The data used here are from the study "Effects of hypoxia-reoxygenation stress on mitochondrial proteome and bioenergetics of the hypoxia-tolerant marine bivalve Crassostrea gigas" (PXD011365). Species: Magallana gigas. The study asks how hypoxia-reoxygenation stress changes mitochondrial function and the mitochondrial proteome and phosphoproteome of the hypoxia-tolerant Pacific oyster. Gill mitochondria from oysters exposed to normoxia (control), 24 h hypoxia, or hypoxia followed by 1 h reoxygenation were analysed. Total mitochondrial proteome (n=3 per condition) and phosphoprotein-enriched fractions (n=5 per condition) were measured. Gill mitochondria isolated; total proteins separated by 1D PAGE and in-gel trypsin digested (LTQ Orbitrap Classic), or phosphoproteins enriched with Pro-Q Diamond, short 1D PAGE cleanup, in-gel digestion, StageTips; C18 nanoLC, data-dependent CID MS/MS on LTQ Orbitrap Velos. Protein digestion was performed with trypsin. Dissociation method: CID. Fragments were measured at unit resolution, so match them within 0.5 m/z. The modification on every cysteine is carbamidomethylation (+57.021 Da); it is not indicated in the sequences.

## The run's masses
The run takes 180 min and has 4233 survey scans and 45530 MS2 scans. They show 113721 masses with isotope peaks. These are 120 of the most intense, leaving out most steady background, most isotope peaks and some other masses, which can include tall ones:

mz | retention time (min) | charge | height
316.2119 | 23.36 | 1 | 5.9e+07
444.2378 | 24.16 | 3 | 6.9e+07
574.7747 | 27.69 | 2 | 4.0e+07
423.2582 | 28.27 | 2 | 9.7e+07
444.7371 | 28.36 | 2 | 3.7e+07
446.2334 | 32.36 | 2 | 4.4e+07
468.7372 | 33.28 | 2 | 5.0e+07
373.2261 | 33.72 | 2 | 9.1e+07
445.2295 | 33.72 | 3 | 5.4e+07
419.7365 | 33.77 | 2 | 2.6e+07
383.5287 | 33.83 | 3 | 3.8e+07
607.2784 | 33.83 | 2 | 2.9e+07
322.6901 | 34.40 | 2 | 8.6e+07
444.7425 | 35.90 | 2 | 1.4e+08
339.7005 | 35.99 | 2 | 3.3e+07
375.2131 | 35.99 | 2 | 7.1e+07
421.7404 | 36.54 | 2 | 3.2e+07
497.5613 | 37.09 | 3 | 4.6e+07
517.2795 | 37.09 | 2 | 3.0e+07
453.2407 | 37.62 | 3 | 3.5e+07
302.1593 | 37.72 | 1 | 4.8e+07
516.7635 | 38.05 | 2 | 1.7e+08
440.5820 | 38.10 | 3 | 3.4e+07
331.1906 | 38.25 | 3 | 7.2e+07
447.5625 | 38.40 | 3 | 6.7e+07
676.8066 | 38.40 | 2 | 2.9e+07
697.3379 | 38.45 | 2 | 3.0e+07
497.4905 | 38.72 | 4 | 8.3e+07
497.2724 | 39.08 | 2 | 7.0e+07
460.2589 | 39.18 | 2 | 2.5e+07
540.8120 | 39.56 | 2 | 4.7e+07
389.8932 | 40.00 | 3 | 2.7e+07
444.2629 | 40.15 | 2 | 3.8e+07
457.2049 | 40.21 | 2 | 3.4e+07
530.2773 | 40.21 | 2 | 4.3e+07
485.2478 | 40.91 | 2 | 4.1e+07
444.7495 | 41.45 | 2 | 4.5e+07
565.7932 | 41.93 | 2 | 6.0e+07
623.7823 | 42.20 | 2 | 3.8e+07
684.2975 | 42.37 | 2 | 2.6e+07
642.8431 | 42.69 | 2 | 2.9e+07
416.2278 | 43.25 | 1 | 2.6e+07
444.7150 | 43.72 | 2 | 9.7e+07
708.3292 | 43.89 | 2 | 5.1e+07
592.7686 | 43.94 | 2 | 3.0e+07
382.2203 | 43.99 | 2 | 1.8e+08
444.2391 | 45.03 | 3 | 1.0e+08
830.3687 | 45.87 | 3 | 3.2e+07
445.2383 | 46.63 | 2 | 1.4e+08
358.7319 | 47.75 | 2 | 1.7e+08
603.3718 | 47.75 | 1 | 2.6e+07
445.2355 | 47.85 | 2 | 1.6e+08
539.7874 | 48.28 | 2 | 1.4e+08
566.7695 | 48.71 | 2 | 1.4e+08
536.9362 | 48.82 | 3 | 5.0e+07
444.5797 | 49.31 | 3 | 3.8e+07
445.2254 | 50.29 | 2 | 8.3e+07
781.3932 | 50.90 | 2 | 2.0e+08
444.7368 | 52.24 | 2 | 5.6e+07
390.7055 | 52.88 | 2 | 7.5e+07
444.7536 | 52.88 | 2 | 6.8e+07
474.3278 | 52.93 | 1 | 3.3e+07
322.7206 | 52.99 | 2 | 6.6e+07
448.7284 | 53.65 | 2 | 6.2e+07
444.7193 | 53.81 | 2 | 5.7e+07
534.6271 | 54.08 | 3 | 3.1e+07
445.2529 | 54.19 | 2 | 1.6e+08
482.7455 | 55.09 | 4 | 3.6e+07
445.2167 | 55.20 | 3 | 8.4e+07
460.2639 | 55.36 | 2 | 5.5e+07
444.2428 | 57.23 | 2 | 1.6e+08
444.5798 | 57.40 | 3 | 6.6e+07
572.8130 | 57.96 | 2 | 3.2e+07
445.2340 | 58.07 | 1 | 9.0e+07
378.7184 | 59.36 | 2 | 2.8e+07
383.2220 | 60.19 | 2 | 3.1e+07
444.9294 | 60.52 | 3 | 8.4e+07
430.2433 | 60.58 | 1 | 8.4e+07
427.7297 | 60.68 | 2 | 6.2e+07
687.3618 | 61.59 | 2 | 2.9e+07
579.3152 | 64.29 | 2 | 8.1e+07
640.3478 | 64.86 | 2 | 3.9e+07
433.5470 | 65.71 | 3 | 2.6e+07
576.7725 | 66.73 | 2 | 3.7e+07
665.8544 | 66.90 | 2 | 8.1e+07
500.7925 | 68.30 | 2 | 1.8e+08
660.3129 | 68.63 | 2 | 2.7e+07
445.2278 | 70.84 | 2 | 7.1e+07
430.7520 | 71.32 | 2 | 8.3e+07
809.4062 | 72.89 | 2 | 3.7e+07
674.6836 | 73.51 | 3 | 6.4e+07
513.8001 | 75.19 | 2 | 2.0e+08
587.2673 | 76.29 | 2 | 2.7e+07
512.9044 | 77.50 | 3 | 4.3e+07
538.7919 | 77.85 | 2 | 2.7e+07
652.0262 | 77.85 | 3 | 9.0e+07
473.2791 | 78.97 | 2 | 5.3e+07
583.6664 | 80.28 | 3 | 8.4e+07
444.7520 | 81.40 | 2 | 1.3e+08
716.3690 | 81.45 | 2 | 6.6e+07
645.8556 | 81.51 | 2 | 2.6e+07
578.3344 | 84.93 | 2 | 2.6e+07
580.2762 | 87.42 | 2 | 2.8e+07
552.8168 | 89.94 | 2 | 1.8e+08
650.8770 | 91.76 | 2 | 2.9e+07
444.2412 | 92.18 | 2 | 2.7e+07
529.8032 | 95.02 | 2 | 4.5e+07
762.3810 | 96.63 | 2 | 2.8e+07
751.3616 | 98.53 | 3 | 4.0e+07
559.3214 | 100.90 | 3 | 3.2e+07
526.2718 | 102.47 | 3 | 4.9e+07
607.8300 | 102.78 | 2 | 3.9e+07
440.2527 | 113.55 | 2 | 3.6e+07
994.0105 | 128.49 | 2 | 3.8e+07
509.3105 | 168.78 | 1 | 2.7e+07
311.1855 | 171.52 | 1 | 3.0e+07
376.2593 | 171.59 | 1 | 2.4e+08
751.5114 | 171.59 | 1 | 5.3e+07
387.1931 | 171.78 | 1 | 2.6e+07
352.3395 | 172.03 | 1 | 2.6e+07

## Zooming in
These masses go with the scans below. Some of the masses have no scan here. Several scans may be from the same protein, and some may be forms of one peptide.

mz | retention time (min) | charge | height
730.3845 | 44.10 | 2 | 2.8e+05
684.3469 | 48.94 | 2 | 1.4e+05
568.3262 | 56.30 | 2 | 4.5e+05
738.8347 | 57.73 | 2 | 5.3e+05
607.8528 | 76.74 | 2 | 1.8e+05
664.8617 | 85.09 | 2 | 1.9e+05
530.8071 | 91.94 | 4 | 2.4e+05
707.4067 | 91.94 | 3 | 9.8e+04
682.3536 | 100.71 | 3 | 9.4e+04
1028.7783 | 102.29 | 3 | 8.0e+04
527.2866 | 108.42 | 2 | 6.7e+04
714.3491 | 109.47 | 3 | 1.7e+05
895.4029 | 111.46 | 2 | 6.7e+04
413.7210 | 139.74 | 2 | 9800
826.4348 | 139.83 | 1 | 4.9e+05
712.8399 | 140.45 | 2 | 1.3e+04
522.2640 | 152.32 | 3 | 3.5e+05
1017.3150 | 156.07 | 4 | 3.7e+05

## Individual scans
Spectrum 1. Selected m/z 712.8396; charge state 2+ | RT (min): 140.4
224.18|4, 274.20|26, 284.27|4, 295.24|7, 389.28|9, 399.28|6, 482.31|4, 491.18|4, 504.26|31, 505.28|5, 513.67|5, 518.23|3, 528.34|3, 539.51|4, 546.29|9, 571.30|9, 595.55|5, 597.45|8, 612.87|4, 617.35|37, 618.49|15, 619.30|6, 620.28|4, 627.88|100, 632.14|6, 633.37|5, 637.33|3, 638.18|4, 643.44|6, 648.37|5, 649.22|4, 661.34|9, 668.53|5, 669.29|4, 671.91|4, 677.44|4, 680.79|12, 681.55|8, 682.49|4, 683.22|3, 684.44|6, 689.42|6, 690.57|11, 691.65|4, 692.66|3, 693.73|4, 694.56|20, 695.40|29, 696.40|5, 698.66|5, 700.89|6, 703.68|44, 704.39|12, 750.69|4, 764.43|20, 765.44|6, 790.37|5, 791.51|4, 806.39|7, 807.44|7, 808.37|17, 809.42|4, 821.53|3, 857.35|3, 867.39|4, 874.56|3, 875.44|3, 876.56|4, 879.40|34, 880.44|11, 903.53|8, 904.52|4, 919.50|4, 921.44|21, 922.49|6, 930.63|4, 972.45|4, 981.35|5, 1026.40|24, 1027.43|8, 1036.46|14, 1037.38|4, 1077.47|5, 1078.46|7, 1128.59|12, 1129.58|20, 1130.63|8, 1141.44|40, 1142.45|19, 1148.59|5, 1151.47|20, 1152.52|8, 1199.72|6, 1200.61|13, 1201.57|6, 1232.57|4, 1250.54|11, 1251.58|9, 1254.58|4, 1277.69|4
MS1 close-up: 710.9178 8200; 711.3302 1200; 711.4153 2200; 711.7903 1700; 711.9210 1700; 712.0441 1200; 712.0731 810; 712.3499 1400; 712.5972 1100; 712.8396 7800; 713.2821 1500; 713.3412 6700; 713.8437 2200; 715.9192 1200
First choice: GLLDM(ox)DFLDDVR
P(correct): 0.99
Other contenders: none in contention
Matched peaks: 274.20 = y2, 389.28 = y3, 504.26 = y4, 617.35 = y5, 764.43 = y6, 879.40 = y7, 1026.40 = y8, 1141.44 = y9, 571.30 = y9²⁺, 1254.58 = y10, 627.88 = y10²⁺, 284.27 = b3, 399.28 = b4, 546.29 = b5, 661.34 = b6, 808.37 = b7, 921.44 = b8, 1036.46 = b9, 1151.47 = b10, 1250.54 = b11, 528.34 = b5-H2O, 790.37 = b7-H2O, 1232.57 = b11-H2O, 518.23 = a5, 703.68 = parent-H2O²⁺, 505.28 = y4 13C, 618.49 = y5 13C, 765.44 = y6 13C, 791.51 = b7-H2O 13C, 809.42 = b7 13C, 880.44 = y7 13C, 922.49 = b8 13C, 1027.43 = y8 13C, 1037.38 = b9 13C, 1142.45 = y9 13C, 1152.52 = b10 13C, 1251.58 = b11 13C

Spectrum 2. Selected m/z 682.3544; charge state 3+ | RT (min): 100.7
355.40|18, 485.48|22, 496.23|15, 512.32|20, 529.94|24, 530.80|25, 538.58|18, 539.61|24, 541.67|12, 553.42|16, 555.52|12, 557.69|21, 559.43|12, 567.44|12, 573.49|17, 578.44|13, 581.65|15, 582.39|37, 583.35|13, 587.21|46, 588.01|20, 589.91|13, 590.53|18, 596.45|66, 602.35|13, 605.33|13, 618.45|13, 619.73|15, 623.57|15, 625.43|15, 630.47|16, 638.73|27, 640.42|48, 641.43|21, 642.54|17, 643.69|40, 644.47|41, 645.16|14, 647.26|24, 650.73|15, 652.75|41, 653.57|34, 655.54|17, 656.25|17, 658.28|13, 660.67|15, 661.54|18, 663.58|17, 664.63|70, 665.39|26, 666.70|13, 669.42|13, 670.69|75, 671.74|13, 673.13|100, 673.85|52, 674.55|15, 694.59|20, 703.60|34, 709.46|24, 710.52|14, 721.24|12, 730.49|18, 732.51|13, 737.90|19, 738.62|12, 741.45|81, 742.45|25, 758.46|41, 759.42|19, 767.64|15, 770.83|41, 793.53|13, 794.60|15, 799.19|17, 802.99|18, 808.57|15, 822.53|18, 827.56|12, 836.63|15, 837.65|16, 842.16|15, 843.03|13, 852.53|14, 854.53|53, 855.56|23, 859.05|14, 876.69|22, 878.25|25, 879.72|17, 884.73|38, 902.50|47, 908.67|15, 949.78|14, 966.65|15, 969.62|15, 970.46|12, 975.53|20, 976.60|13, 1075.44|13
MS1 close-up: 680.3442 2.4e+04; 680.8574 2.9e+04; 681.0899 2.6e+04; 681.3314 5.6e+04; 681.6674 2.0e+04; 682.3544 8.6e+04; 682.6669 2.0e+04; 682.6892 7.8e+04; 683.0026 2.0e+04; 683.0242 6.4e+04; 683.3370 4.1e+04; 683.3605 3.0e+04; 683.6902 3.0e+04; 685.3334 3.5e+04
First choice: IGPQHQAGSDSLLTGAAFFK
P(correct): 0.99
Other contenders: none in contention
Matched peaks: 512.32 = y4, 640.42 = y6, 741.45 = y7, 854.53 = y8, 966.65 = y19²⁺, 732.51 = b7, 496.23 = b10²⁺, 596.45 = b12²⁺, 652.75 = b13²⁺, 703.60 = b14²⁺, 767.64 = b16²⁺, 802.99 = b17²⁺, 641.43 = y6 13C, 742.45 = y7 13C, 855.56 = y8 13C

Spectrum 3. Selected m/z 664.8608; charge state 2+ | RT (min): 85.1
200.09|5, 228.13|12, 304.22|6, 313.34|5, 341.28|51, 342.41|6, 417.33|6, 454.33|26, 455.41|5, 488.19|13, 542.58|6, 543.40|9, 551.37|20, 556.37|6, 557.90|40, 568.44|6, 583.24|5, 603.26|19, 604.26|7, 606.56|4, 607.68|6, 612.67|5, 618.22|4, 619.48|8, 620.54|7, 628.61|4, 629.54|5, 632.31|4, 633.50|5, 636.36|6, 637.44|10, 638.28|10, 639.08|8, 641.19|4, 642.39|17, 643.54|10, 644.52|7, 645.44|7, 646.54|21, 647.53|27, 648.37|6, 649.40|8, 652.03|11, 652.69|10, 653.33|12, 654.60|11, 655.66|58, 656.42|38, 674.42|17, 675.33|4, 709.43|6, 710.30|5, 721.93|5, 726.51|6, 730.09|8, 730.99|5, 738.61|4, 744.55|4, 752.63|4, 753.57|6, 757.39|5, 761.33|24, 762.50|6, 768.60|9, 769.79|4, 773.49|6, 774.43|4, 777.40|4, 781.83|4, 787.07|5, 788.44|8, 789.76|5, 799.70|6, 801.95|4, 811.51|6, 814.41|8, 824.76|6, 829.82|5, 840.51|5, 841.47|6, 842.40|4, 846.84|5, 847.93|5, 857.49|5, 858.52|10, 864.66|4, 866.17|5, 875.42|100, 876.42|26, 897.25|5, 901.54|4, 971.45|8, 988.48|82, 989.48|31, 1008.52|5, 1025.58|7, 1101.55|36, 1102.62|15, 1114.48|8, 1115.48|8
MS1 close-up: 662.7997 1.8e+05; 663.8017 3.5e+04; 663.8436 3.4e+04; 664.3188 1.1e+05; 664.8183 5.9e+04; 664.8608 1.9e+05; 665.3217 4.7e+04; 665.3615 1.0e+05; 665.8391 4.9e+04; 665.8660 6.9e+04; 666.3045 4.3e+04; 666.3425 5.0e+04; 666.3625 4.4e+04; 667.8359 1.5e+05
First choice: NLLINSADAIER
P(correct): 0.99
Other contenders: none in contention
Matched peaks: 304.22 = y2, 417.33 = y3, 488.19 = y4, 603.26 = y5, 674.42 = y6, 761.33 = y7, 875.42 = y8, 988.48 = y9, 1101.55 = y10, 228.13 = b2, 341.28 = b3, 454.33 = b4, 568.44 = b5, 726.51 = b7, 841.47 = b8, 1025.58 = b10, 857.49 = y8-H2O, 971.45 = y9-NH3, 637.44 = b6-H2O, 638.28 = b6-NH3, 709.43 = b7-NH3, 1008.52 = b10-NH3, 200.09 = a2, 551.37 = b5-NH3 or y10²⁺, 655.66 = parent-H2O²⁺, 455.41 = b4 13C, 604.26 = y5 13C, 675.33 = y6 13C, 762.50 = y7 13C, 842.40 = b8 13C, 876.42 = y8 13C, 989.48 = y9 13C, 1102.62 = y10 13C

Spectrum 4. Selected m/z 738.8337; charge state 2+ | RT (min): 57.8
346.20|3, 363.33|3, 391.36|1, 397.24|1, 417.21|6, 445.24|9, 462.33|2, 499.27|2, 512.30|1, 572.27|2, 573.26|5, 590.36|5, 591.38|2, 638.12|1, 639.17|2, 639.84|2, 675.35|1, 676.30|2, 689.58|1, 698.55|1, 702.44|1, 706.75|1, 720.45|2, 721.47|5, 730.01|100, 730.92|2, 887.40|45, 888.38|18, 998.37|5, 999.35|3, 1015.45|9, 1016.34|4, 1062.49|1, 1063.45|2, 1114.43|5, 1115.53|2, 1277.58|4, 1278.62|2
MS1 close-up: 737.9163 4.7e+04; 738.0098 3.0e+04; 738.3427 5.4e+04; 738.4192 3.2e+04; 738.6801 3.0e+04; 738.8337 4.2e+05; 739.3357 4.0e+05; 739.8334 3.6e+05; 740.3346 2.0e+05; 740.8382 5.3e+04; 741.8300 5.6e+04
First choice: QAYVQPDYDYSK
P(correct): 0.99
Other contenders: none in contention
Matched peaks: 397.24 = y3, 512.30 = y4, 675.35 = y5, 887.40 = y7, 1015.45 = y8, 1114.43 = y9, 1277.58 = y10, 639.17 = y10²⁺, 363.33 = b3, 462.33 = b4, 590.36 = b5, 998.37 = y8-NH3, 499.27 = y8-H2O²⁺, 346.20 = b3-NH3, 445.24 = b4-NH3, 573.26 = b5-NH3, 730.01 = parent-H2O²⁺, 591.38 = b5 13C, 888.38 = y7 13C, 999.35 = y8-NH3 13C, 1016.34 = y8 13C, 1115.53 = y9 13C, 1278.62 = y10 13C

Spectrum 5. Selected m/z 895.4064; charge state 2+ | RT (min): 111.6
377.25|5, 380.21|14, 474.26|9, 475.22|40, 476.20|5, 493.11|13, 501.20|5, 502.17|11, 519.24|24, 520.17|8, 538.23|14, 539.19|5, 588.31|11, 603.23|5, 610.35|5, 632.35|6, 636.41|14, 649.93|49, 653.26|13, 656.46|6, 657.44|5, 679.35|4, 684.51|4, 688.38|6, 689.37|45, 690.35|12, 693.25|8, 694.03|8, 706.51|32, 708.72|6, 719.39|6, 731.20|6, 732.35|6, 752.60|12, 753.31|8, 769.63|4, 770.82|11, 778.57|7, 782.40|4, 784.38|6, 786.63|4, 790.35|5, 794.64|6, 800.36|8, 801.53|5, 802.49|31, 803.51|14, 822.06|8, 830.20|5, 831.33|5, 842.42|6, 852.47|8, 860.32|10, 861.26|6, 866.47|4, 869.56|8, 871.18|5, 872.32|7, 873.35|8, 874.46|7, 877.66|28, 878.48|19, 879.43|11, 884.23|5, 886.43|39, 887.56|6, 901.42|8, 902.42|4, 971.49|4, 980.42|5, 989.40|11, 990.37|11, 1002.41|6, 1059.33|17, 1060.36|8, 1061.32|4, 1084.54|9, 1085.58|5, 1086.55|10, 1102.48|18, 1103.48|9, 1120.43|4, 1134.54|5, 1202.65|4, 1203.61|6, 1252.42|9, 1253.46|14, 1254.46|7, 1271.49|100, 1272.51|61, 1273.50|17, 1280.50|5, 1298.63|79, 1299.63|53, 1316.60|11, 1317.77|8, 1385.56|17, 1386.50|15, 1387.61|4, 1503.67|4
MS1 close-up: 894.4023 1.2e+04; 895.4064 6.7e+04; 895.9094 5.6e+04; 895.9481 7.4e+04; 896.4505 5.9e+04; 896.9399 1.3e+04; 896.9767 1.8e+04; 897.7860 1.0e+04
First choice: FSGLNPDGTTFDFESR
P(correct): 0.99
Other contenders: none in contention
Matched peaks: 538.23 = y4, 653.26 = y5, 800.36 = y6, 901.42 = y7, 1002.41 = y8, 1059.33 = y9, 1271.49 = y11, 636.41 = y11²⁺, 1385.56 = y12, 693.25 = y12²⁺, 519.24 = b5, 1252.42 = b12, 782.40 = y6-H2O, 1253.46 = y11-H2O, 501.20 = b5-H2O, 502.17 = b5-NH3, 872.32 = b9-NH3, 1120.43 = b11-NH3, 377.25 = a4, 588.31 = a6, 886.43 = parent-H2O²⁺, 539.19 = y4 13C, 801.53 = y6 13C, 902.42 = y7 13C, 1060.36 = y9 13C, 1272.51 = y11 13C, 1386.50 = y12 13C

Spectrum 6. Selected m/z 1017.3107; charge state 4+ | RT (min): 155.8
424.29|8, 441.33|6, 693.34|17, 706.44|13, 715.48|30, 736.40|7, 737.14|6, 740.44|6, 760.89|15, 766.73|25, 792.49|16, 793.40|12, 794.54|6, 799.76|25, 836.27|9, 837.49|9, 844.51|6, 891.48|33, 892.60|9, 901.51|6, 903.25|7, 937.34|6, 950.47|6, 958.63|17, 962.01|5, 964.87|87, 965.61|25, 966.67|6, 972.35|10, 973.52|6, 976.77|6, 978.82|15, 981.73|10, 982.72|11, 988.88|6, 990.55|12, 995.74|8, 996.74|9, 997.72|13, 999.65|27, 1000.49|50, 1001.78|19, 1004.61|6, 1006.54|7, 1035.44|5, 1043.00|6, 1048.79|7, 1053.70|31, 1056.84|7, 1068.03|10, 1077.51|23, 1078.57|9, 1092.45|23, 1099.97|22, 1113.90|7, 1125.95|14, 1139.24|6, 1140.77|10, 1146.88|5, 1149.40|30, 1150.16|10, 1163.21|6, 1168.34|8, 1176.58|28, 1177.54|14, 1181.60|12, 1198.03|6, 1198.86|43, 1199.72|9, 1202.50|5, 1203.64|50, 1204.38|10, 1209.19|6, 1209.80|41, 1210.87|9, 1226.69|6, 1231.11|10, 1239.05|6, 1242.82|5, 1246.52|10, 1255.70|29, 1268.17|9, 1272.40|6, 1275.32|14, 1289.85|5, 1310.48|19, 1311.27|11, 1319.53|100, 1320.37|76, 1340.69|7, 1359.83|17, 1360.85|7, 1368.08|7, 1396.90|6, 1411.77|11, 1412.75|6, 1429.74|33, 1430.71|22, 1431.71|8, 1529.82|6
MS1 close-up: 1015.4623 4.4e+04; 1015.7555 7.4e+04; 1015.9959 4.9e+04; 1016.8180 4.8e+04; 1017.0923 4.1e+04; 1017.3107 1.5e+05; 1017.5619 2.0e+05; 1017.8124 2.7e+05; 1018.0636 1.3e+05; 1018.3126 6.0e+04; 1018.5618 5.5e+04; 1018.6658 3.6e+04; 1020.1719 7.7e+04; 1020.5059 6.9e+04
First choice: QVNVPTIN(deam)GVFGILPQHVPTLAVLQPGVVSVVVNDSETK
P(correct): 0.60
Other contenders: QVN(deam)VPTINGVFGILPQHVPTLAVLQPGVVSVVVNDSETK (confidence 0.15); Q(deam)VNVPTINGVFGILPQHVPTLAVLQPGVVSVVVNDSETK (confidence 0.10); QVNVPTINGVFGILPQ(deam)HVPTLAVLQPGVVSVVVNDSETK (confidence 0.10)
Matched peaks (best match): 693.34 = y6, 792.49 = y7, 891.48 = y8, 990.55 = y9, 1077.51 = y10, 1176.58 = y11, 1429.74 = y14, 715.48 = y14²⁺, 441.33 = b4, 1340.69 = b13, 1113.90 = b21²⁺, 1149.40 = b22²⁺, 1198.86 = b23²⁺, 1255.70 = b24²⁺, 1319.53 = b25²⁺, 424.29 = b4-NH3, 997.72 = b19-H2O²⁺, 1209.80 = y35³⁺ or b12-H2O, 892.60 = y8 13C, 1078.57 = y10 13C, 1177.54 = y11 13C, 1430.71 = y14 13C

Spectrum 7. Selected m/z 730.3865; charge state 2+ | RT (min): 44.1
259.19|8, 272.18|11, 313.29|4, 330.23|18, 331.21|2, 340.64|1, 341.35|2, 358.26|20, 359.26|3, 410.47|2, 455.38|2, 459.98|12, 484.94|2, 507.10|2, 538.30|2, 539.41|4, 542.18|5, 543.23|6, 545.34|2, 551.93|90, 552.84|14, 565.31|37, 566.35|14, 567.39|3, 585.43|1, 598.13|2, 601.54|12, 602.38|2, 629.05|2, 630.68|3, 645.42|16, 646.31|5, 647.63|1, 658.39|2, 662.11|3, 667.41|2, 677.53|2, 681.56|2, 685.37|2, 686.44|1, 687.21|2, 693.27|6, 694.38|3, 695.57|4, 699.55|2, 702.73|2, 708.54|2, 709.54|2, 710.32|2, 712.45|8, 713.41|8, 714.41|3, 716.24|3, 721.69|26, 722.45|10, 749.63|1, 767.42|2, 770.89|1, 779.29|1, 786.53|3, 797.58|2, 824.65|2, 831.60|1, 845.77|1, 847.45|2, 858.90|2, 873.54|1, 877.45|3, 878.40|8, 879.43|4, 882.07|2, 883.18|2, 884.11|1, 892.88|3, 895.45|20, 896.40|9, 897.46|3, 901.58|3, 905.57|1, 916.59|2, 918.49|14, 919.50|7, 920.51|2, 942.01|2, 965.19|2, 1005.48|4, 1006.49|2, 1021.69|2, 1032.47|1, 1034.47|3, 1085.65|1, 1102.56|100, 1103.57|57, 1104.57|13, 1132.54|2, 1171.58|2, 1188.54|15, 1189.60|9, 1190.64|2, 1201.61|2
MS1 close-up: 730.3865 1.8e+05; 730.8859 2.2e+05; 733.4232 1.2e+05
First choice: SGNVPSPQQPPVPR
P(correct): 0.99
Other contenders: none in contention
Matched peaks: 272.18 = y2, 565.31 = y5, 693.27 = y6, 918.49 = y8, 459.98 = y8²⁺, 1005.48 = y9, 1102.56 = y10, 551.93 = y10²⁺, 601.54 = y11²⁺, 259.19 = b3, 358.26 = b4, 542.18 = b6, 767.42 = b8, 895.45 = b9, 1188.54 = b12, 901.58 = y8-NH3, 877.45 = b9-H2O, 878.40 = b9-NH3, 330.23 = a4, 721.69 = parent-H2O²⁺, 359.26 = b4 13C, 566.35 = y5 13C, 694.38 = y6 13C, 879.43 = b9-NH3 13C, 896.40 = b9 13C, 919.50 = y8 13C, 1006.49 = y9 13C, 1103.57 = y10 13C, 1189.60 = b12 13C

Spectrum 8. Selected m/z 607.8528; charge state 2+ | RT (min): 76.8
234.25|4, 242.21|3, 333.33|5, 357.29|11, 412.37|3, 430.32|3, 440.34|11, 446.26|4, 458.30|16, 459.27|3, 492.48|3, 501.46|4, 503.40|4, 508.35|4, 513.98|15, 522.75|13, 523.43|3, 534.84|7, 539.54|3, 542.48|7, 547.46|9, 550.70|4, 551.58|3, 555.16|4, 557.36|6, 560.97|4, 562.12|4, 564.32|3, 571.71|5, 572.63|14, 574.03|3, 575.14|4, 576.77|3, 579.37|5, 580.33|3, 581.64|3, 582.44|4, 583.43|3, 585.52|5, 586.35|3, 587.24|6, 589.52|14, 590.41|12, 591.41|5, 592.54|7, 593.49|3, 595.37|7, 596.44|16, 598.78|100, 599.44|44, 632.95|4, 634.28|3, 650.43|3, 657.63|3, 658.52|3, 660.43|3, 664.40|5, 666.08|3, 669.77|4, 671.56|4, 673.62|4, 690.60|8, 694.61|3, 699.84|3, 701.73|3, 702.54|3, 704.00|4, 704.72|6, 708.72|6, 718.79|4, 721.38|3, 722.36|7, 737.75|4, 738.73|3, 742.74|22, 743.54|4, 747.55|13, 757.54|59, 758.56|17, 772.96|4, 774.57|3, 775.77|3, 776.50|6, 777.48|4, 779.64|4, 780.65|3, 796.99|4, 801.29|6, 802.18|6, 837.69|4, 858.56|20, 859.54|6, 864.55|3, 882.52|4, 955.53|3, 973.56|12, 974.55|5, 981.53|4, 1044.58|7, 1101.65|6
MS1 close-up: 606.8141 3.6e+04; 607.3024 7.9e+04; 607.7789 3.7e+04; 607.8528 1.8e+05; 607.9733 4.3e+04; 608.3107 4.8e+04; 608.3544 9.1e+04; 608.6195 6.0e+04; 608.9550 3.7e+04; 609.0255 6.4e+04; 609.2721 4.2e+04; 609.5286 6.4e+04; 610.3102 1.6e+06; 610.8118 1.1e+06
First choice: LGADTPITIVSK
P(correct): 0.99
Other contenders: none in contention
Matched peaks: 234.25 = y2, 333.33 = y3, 446.26 = y4, 547.46 = y5, 660.43 = y6, 757.54 = y7, 858.56 = y8, 973.56 = y9, 1044.58 = y10, 522.75 = y10²⁺, 1101.65 = y11, 242.21 = b3, 357.29 = b4, 458.30 = b5, 882.52 = b9, 981.53 = b10, 513.98 = y10-H2O²⁺, 440.34 = b5-H2O, 650.43 = b7-H2O, 864.55 = b9-H2O, 430.32 = a5, 598.78 = parent-H2O²⁺, 459.27 = b5 13C, 758.56 = y7 13C, 859.54 = y8 13C, 974.55 = y9 13C

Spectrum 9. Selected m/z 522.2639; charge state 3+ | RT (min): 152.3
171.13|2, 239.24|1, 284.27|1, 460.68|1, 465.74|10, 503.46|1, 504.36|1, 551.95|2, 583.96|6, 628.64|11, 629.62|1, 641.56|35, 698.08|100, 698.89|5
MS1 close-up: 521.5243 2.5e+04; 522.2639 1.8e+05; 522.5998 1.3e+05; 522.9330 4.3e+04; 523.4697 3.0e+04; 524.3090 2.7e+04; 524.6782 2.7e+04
First choice: GLLDMDFLDDVRR
P(correct): 0.90
Other contenders: none in contention
Matched peaks: 583.96 = y9²⁺, 641.56 = y10²⁺, 698.08 = y11²⁺, 465.74 = y11³⁺, 171.13 = b2

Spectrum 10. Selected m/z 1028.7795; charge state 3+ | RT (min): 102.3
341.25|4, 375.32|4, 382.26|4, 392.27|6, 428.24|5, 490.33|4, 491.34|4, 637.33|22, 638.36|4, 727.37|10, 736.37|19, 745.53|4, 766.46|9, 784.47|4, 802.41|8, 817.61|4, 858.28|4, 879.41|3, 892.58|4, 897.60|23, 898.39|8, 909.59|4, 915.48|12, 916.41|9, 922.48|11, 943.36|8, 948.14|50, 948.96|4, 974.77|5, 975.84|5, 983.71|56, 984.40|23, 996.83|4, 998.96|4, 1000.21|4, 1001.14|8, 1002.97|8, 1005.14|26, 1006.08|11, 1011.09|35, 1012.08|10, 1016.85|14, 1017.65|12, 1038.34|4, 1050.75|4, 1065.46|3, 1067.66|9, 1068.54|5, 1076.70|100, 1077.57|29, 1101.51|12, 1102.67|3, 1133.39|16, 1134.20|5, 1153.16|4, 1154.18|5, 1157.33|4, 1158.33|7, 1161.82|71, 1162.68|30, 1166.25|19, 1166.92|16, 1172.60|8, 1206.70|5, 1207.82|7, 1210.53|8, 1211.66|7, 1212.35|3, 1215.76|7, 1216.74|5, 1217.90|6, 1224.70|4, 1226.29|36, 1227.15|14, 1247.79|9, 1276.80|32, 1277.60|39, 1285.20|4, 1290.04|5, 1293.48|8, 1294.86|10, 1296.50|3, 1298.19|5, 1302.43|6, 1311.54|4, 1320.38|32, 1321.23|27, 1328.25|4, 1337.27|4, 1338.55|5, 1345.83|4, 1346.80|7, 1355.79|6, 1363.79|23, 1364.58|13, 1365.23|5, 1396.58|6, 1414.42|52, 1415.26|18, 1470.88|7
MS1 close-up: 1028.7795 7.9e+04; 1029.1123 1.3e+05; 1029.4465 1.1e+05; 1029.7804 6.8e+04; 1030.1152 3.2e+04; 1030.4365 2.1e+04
First choice: EQTSSTEGLWATCHGTQCQWVFDNNK
P(correct): 0.99
Other contenders: none in contention
Matched peaks: 375.32 = y3, 490.33 = y4, 637.33 = y5, 736.37 = y6, 922.48 = y7, 1210.53 = y9, 1338.55 = y10, 897.60 = y14²⁺, 948.14 = y15²⁺, 983.71 = y16²⁺, 1076.70 = y17²⁺, 1133.39 = y18²⁺, 1161.82 = y19²⁺, 1226.29 = y20²⁺, 1276.80 = y21²⁺, 1320.38 = y22²⁺, 1363.79 = y23²⁺, 1414.42 = y24²⁺, 943.36 = y24³⁺, 1224.70 = b21²⁺, 1298.19 = b22²⁺, 1067.66 = y17-H2O²⁺, 428.24 = b4-H2O, 802.41 = b8-H2O, 915.48 = b9-H2O, 1101.51 = b10-H2O, 1172.60 = b11-H2O, 1166.25 = b20-H2O²⁺, 638.36 = y5 13C, 1102.67 = b10-H2O 13C, 1211.66 = y9 13C

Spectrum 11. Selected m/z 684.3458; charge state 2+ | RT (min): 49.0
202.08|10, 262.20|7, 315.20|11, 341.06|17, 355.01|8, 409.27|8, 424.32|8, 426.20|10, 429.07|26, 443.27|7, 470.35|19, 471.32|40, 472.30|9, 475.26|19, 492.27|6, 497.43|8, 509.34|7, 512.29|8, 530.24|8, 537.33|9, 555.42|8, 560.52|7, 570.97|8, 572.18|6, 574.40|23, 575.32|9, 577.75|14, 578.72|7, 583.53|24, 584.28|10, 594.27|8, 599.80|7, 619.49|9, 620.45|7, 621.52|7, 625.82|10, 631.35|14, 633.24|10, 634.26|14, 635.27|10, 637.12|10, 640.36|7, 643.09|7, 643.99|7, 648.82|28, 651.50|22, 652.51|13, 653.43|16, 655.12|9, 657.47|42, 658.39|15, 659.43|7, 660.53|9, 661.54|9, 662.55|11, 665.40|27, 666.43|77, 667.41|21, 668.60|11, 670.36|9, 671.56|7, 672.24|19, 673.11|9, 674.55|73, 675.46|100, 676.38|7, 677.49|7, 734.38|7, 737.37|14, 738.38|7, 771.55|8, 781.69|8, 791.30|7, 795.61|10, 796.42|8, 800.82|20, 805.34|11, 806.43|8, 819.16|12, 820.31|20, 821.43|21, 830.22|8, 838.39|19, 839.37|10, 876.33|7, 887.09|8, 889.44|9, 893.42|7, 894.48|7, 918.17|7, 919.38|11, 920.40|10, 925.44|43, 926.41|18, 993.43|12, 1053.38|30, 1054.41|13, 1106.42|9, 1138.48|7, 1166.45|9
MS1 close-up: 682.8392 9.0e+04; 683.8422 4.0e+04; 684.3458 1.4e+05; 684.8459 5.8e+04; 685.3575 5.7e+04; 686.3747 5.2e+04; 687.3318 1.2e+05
First choice: SNIQSTYVNVDK
P(correct): 0.99
Other contenders: none in contention
Matched peaks: 262.20 = y2, 475.26 = y4, 574.40 = y5, 737.37 = y6, 838.39 = y7, 925.44 = y8, 1053.38 = y9, 1166.45 = y10, 202.08 = b2, 315.20 = b3, 443.27 = b4, 530.24 = b5, 631.35 = b6, 893.42 = b8, 426.20 = b4-NH3, 512.29 = b5-H2O, 876.33 = b8-NH3, 675.46 = parent-H2O²⁺, 575.32 = y5 13C, 738.38 = y6 13C, 839.37 = y7 13C, 926.41 = y8 13C, 1054.41 = y9 13C

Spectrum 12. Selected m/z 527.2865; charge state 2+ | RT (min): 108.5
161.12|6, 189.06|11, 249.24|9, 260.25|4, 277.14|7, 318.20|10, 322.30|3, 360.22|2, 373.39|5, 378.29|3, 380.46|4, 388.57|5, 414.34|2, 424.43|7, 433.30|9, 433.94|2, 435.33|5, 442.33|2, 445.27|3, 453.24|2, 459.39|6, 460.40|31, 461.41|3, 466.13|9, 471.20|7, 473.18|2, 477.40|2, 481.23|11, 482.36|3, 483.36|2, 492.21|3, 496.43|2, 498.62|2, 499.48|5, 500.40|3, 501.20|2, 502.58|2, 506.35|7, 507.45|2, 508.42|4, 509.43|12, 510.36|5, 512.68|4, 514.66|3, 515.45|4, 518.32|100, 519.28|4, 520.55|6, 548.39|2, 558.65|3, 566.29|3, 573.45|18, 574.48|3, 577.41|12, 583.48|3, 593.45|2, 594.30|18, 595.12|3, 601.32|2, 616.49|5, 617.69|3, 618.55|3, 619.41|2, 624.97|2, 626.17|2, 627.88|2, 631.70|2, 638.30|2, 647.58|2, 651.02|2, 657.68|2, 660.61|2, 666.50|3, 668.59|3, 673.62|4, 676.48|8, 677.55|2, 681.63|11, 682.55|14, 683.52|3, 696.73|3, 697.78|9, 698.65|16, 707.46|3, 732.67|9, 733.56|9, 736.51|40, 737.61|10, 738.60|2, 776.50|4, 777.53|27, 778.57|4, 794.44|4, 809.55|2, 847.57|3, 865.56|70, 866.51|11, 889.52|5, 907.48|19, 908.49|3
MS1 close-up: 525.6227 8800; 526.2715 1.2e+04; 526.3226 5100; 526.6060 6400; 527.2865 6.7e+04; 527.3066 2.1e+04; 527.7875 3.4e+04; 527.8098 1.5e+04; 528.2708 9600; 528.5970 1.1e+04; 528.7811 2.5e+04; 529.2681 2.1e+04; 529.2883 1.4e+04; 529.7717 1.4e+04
First choice: GMEYLSLLK
P(correct): 0.99
Other contenders: none in contention
Matched peaks: 260.25 = y2, 373.39 = y3, 460.40 = y4, 573.45 = y5, 736.51 = y6, 865.56 = y7, 433.30 = y7²⁺, 189.06 = b2, 318.20 = b3, 481.23 = b4, 594.30 = b5, 794.44 = b7, 907.48 = b8, 442.33 = y4-H2O, 847.57 = y7-H2O, 776.50 = b7-H2O, 889.52 = b8-H2O, 161.12 = a2, 518.32 = parent-H2O²⁺, 461.41 = y4 13C, 482.36 = b4 13C, 574.48 = y5 13C, 595.12 = b5 13C, 737.61 = y6 13C, 866.51 = y7 13C, 908.49 = b8 13C

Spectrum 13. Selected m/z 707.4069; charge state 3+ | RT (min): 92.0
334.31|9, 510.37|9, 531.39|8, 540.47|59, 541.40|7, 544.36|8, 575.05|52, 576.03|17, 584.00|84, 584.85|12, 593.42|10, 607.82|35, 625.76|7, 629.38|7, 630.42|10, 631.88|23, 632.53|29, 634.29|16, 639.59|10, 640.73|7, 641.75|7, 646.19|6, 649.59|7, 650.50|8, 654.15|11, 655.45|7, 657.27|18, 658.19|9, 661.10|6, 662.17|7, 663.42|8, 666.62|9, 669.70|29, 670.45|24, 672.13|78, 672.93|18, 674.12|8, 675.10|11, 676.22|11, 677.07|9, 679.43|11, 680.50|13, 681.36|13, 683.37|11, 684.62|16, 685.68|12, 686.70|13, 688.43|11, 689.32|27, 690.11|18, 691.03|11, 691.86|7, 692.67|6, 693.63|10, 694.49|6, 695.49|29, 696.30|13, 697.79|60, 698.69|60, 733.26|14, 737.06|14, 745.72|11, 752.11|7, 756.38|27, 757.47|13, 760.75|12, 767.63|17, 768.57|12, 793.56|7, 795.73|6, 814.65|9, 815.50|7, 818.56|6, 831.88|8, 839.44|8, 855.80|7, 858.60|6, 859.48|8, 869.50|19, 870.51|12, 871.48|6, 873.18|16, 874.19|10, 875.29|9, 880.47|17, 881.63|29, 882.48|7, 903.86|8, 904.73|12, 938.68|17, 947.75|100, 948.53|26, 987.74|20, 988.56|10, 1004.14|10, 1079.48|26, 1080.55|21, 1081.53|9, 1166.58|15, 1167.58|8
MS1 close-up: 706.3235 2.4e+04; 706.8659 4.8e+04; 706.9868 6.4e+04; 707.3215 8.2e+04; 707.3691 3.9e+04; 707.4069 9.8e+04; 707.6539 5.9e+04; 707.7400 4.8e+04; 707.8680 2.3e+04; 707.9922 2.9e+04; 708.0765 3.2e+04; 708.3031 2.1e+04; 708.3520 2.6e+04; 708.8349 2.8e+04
First choice: ILSGSQIDKQGLLHVGDVIK
P(correct): 0.99
Other contenders: none in contention
Matched peaks: 531.39 = y5, 630.42 = y6, 880.47 = y8, 654.15 = y12²⁺, 584.00 = y16³⁺, 947.75 = y18²⁺, 1004.14 = y19²⁺, 795.73 = b15²⁺, 881.63 = b17²⁺, 987.74 = b19²⁺

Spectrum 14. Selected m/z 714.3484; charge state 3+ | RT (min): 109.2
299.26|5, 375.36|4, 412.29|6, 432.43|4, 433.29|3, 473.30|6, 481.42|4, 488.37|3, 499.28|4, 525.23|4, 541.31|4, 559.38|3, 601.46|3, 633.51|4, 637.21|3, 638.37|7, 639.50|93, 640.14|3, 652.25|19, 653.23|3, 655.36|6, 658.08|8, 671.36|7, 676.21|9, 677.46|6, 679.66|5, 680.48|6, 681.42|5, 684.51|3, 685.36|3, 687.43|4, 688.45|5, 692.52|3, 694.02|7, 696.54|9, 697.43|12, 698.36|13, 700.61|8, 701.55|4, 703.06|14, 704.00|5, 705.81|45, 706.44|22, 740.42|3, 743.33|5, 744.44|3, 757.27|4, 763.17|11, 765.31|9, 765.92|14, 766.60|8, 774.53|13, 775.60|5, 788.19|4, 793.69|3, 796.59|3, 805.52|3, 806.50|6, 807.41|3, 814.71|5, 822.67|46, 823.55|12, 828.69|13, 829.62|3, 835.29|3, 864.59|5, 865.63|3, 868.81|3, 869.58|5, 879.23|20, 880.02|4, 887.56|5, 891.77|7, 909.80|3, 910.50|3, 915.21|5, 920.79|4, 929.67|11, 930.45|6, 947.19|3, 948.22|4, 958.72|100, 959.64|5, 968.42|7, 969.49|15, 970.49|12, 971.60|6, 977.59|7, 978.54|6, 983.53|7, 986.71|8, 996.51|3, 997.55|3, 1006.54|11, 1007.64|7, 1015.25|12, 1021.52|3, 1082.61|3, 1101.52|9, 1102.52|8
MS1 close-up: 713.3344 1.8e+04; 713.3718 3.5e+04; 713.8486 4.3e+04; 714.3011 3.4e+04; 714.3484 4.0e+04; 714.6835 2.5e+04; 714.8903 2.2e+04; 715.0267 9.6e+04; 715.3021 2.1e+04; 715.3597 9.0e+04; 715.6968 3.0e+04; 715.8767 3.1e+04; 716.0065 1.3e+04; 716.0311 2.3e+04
First choice: no reliable match

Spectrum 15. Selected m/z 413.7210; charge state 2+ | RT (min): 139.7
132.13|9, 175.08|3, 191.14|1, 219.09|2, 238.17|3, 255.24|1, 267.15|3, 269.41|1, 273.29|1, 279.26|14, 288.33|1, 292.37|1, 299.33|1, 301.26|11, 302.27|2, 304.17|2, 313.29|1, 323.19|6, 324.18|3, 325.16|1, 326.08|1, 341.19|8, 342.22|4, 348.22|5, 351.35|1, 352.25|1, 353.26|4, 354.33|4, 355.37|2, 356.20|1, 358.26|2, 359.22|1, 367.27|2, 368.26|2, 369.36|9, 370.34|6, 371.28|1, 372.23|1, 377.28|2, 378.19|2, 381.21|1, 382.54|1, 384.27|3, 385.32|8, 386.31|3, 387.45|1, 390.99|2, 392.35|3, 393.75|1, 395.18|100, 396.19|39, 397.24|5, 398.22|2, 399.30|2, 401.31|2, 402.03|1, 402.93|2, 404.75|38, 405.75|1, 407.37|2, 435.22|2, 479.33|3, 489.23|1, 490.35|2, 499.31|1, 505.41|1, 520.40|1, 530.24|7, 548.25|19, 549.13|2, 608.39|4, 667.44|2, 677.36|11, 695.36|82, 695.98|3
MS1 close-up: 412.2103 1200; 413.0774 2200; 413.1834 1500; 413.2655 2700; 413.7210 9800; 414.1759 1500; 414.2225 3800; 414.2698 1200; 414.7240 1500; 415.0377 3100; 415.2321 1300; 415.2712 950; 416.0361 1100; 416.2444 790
First choice: AFESLFI
P(correct): 0.95
Other contenders: none in contention
Matched peaks: 132.13 = y1, 279.26 = y2, 392.35 = y3, 479.33 = y4, 608.39 = y5, 348.22 = b3, 435.22 = b4, 548.25 = b5, 695.36 = b6, 530.24 = b5-H2O, 677.36 = b6-H2O, 404.75 = parent-H2O²⁺, 549.13 = b5 13C

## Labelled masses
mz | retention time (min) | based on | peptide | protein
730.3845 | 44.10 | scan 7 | SGNVPSPQQPPVPR | SH2 domain-containing protein (A0A8W8IUA1)
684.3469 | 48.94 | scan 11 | SNIQSTYVNVDK | Hepatocyte growth factor receptor (A0A8W8LRF4)
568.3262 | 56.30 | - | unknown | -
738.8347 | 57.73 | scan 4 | QAYVQPDYDYSK | MAGUK p55 subfamily member 2 (K1R4J0)
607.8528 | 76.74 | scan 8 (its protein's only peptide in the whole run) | LGADTPITIVSK | protein-tyrosine-phosphatase (A0A8W8NXW7) (rests on one peptide)
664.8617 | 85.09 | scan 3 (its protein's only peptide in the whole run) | NLLINSADAIER | ATP-binding cassette sub-family D member 2 (A0A8W8LSS2) (rests on one peptide)
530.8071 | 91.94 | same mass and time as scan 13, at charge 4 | ILSGSQIDKQGLLHVGDVIK | MAGUK p55 subfamily member 2 (K1R4J0)
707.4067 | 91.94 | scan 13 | ILSGSQIDKQGLLHVGDVIK | MAGUK p55 subfamily member 2 (K1R4J0)
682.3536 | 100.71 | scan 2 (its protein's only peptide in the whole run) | IGPQHQAGSDSLLTGAAFFK | poly(A)-specific ribonuclease (K1Q3U7) (rests on one peptide)
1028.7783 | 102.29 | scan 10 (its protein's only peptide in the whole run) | EQTSSTEGLWATCHGTQCQWVFDNNK | Uncharacterized protein (K1PQ20) (rests on one peptide)
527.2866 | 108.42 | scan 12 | GMEYLSLLK | Hepatocyte growth factor receptor (A0A8W8LRF4)
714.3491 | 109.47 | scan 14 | unknown | -
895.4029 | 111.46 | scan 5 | FSGLNPDGTTFDFESR | Hepatocyte growth factor receptor (A0A8W8LRF4)
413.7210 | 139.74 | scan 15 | AFESLFI | Carbohydrate kinase domain-containing protein (K1RM86)
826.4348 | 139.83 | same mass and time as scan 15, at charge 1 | AFESLFI | Carbohydrate kinase domain-containing protein (K1RM86)
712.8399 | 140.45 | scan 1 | GLLDM(ox)DFLDDVR | Signal peptidase complex catalytic subunit SEC11 (K1QMT2)
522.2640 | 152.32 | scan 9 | GLLDMDFLDDVRR | Signal peptidase complex catalytic subunit SEC11 (K1QMT2)
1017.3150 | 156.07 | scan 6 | QVNVPTIN(deam)GVFGILPQHVPTLAVLQPGVVSVVVNDSETK (site uncertain) | ATP synthase subunit delta, mitochondrial (K1PQJ9)

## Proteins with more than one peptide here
- Scans 1 and 9: 2 peptides of Signal peptidase complex catalytic subunit SEC11 (CGI_10022282, K1QMT2, Magallana gigas). These scans cover residues 44-56 of its 223 residues.
- Scans 4 and 13: 2 peptides of MAGUK p55 subfamily member 2 (CGI_10022462, K1R4J0, Magallana gigas). These scans cover residues 438-457 and 566-577 of its 884 residues.
- Scans 5, 11 and 12: 3 peptides of Hepatocyte growth factor receptor (A0A8W8LRF4, Magallana gigas). These scans cover residues 1029-1044, 1212-1220 and 1375-1386 of its 1412 residues.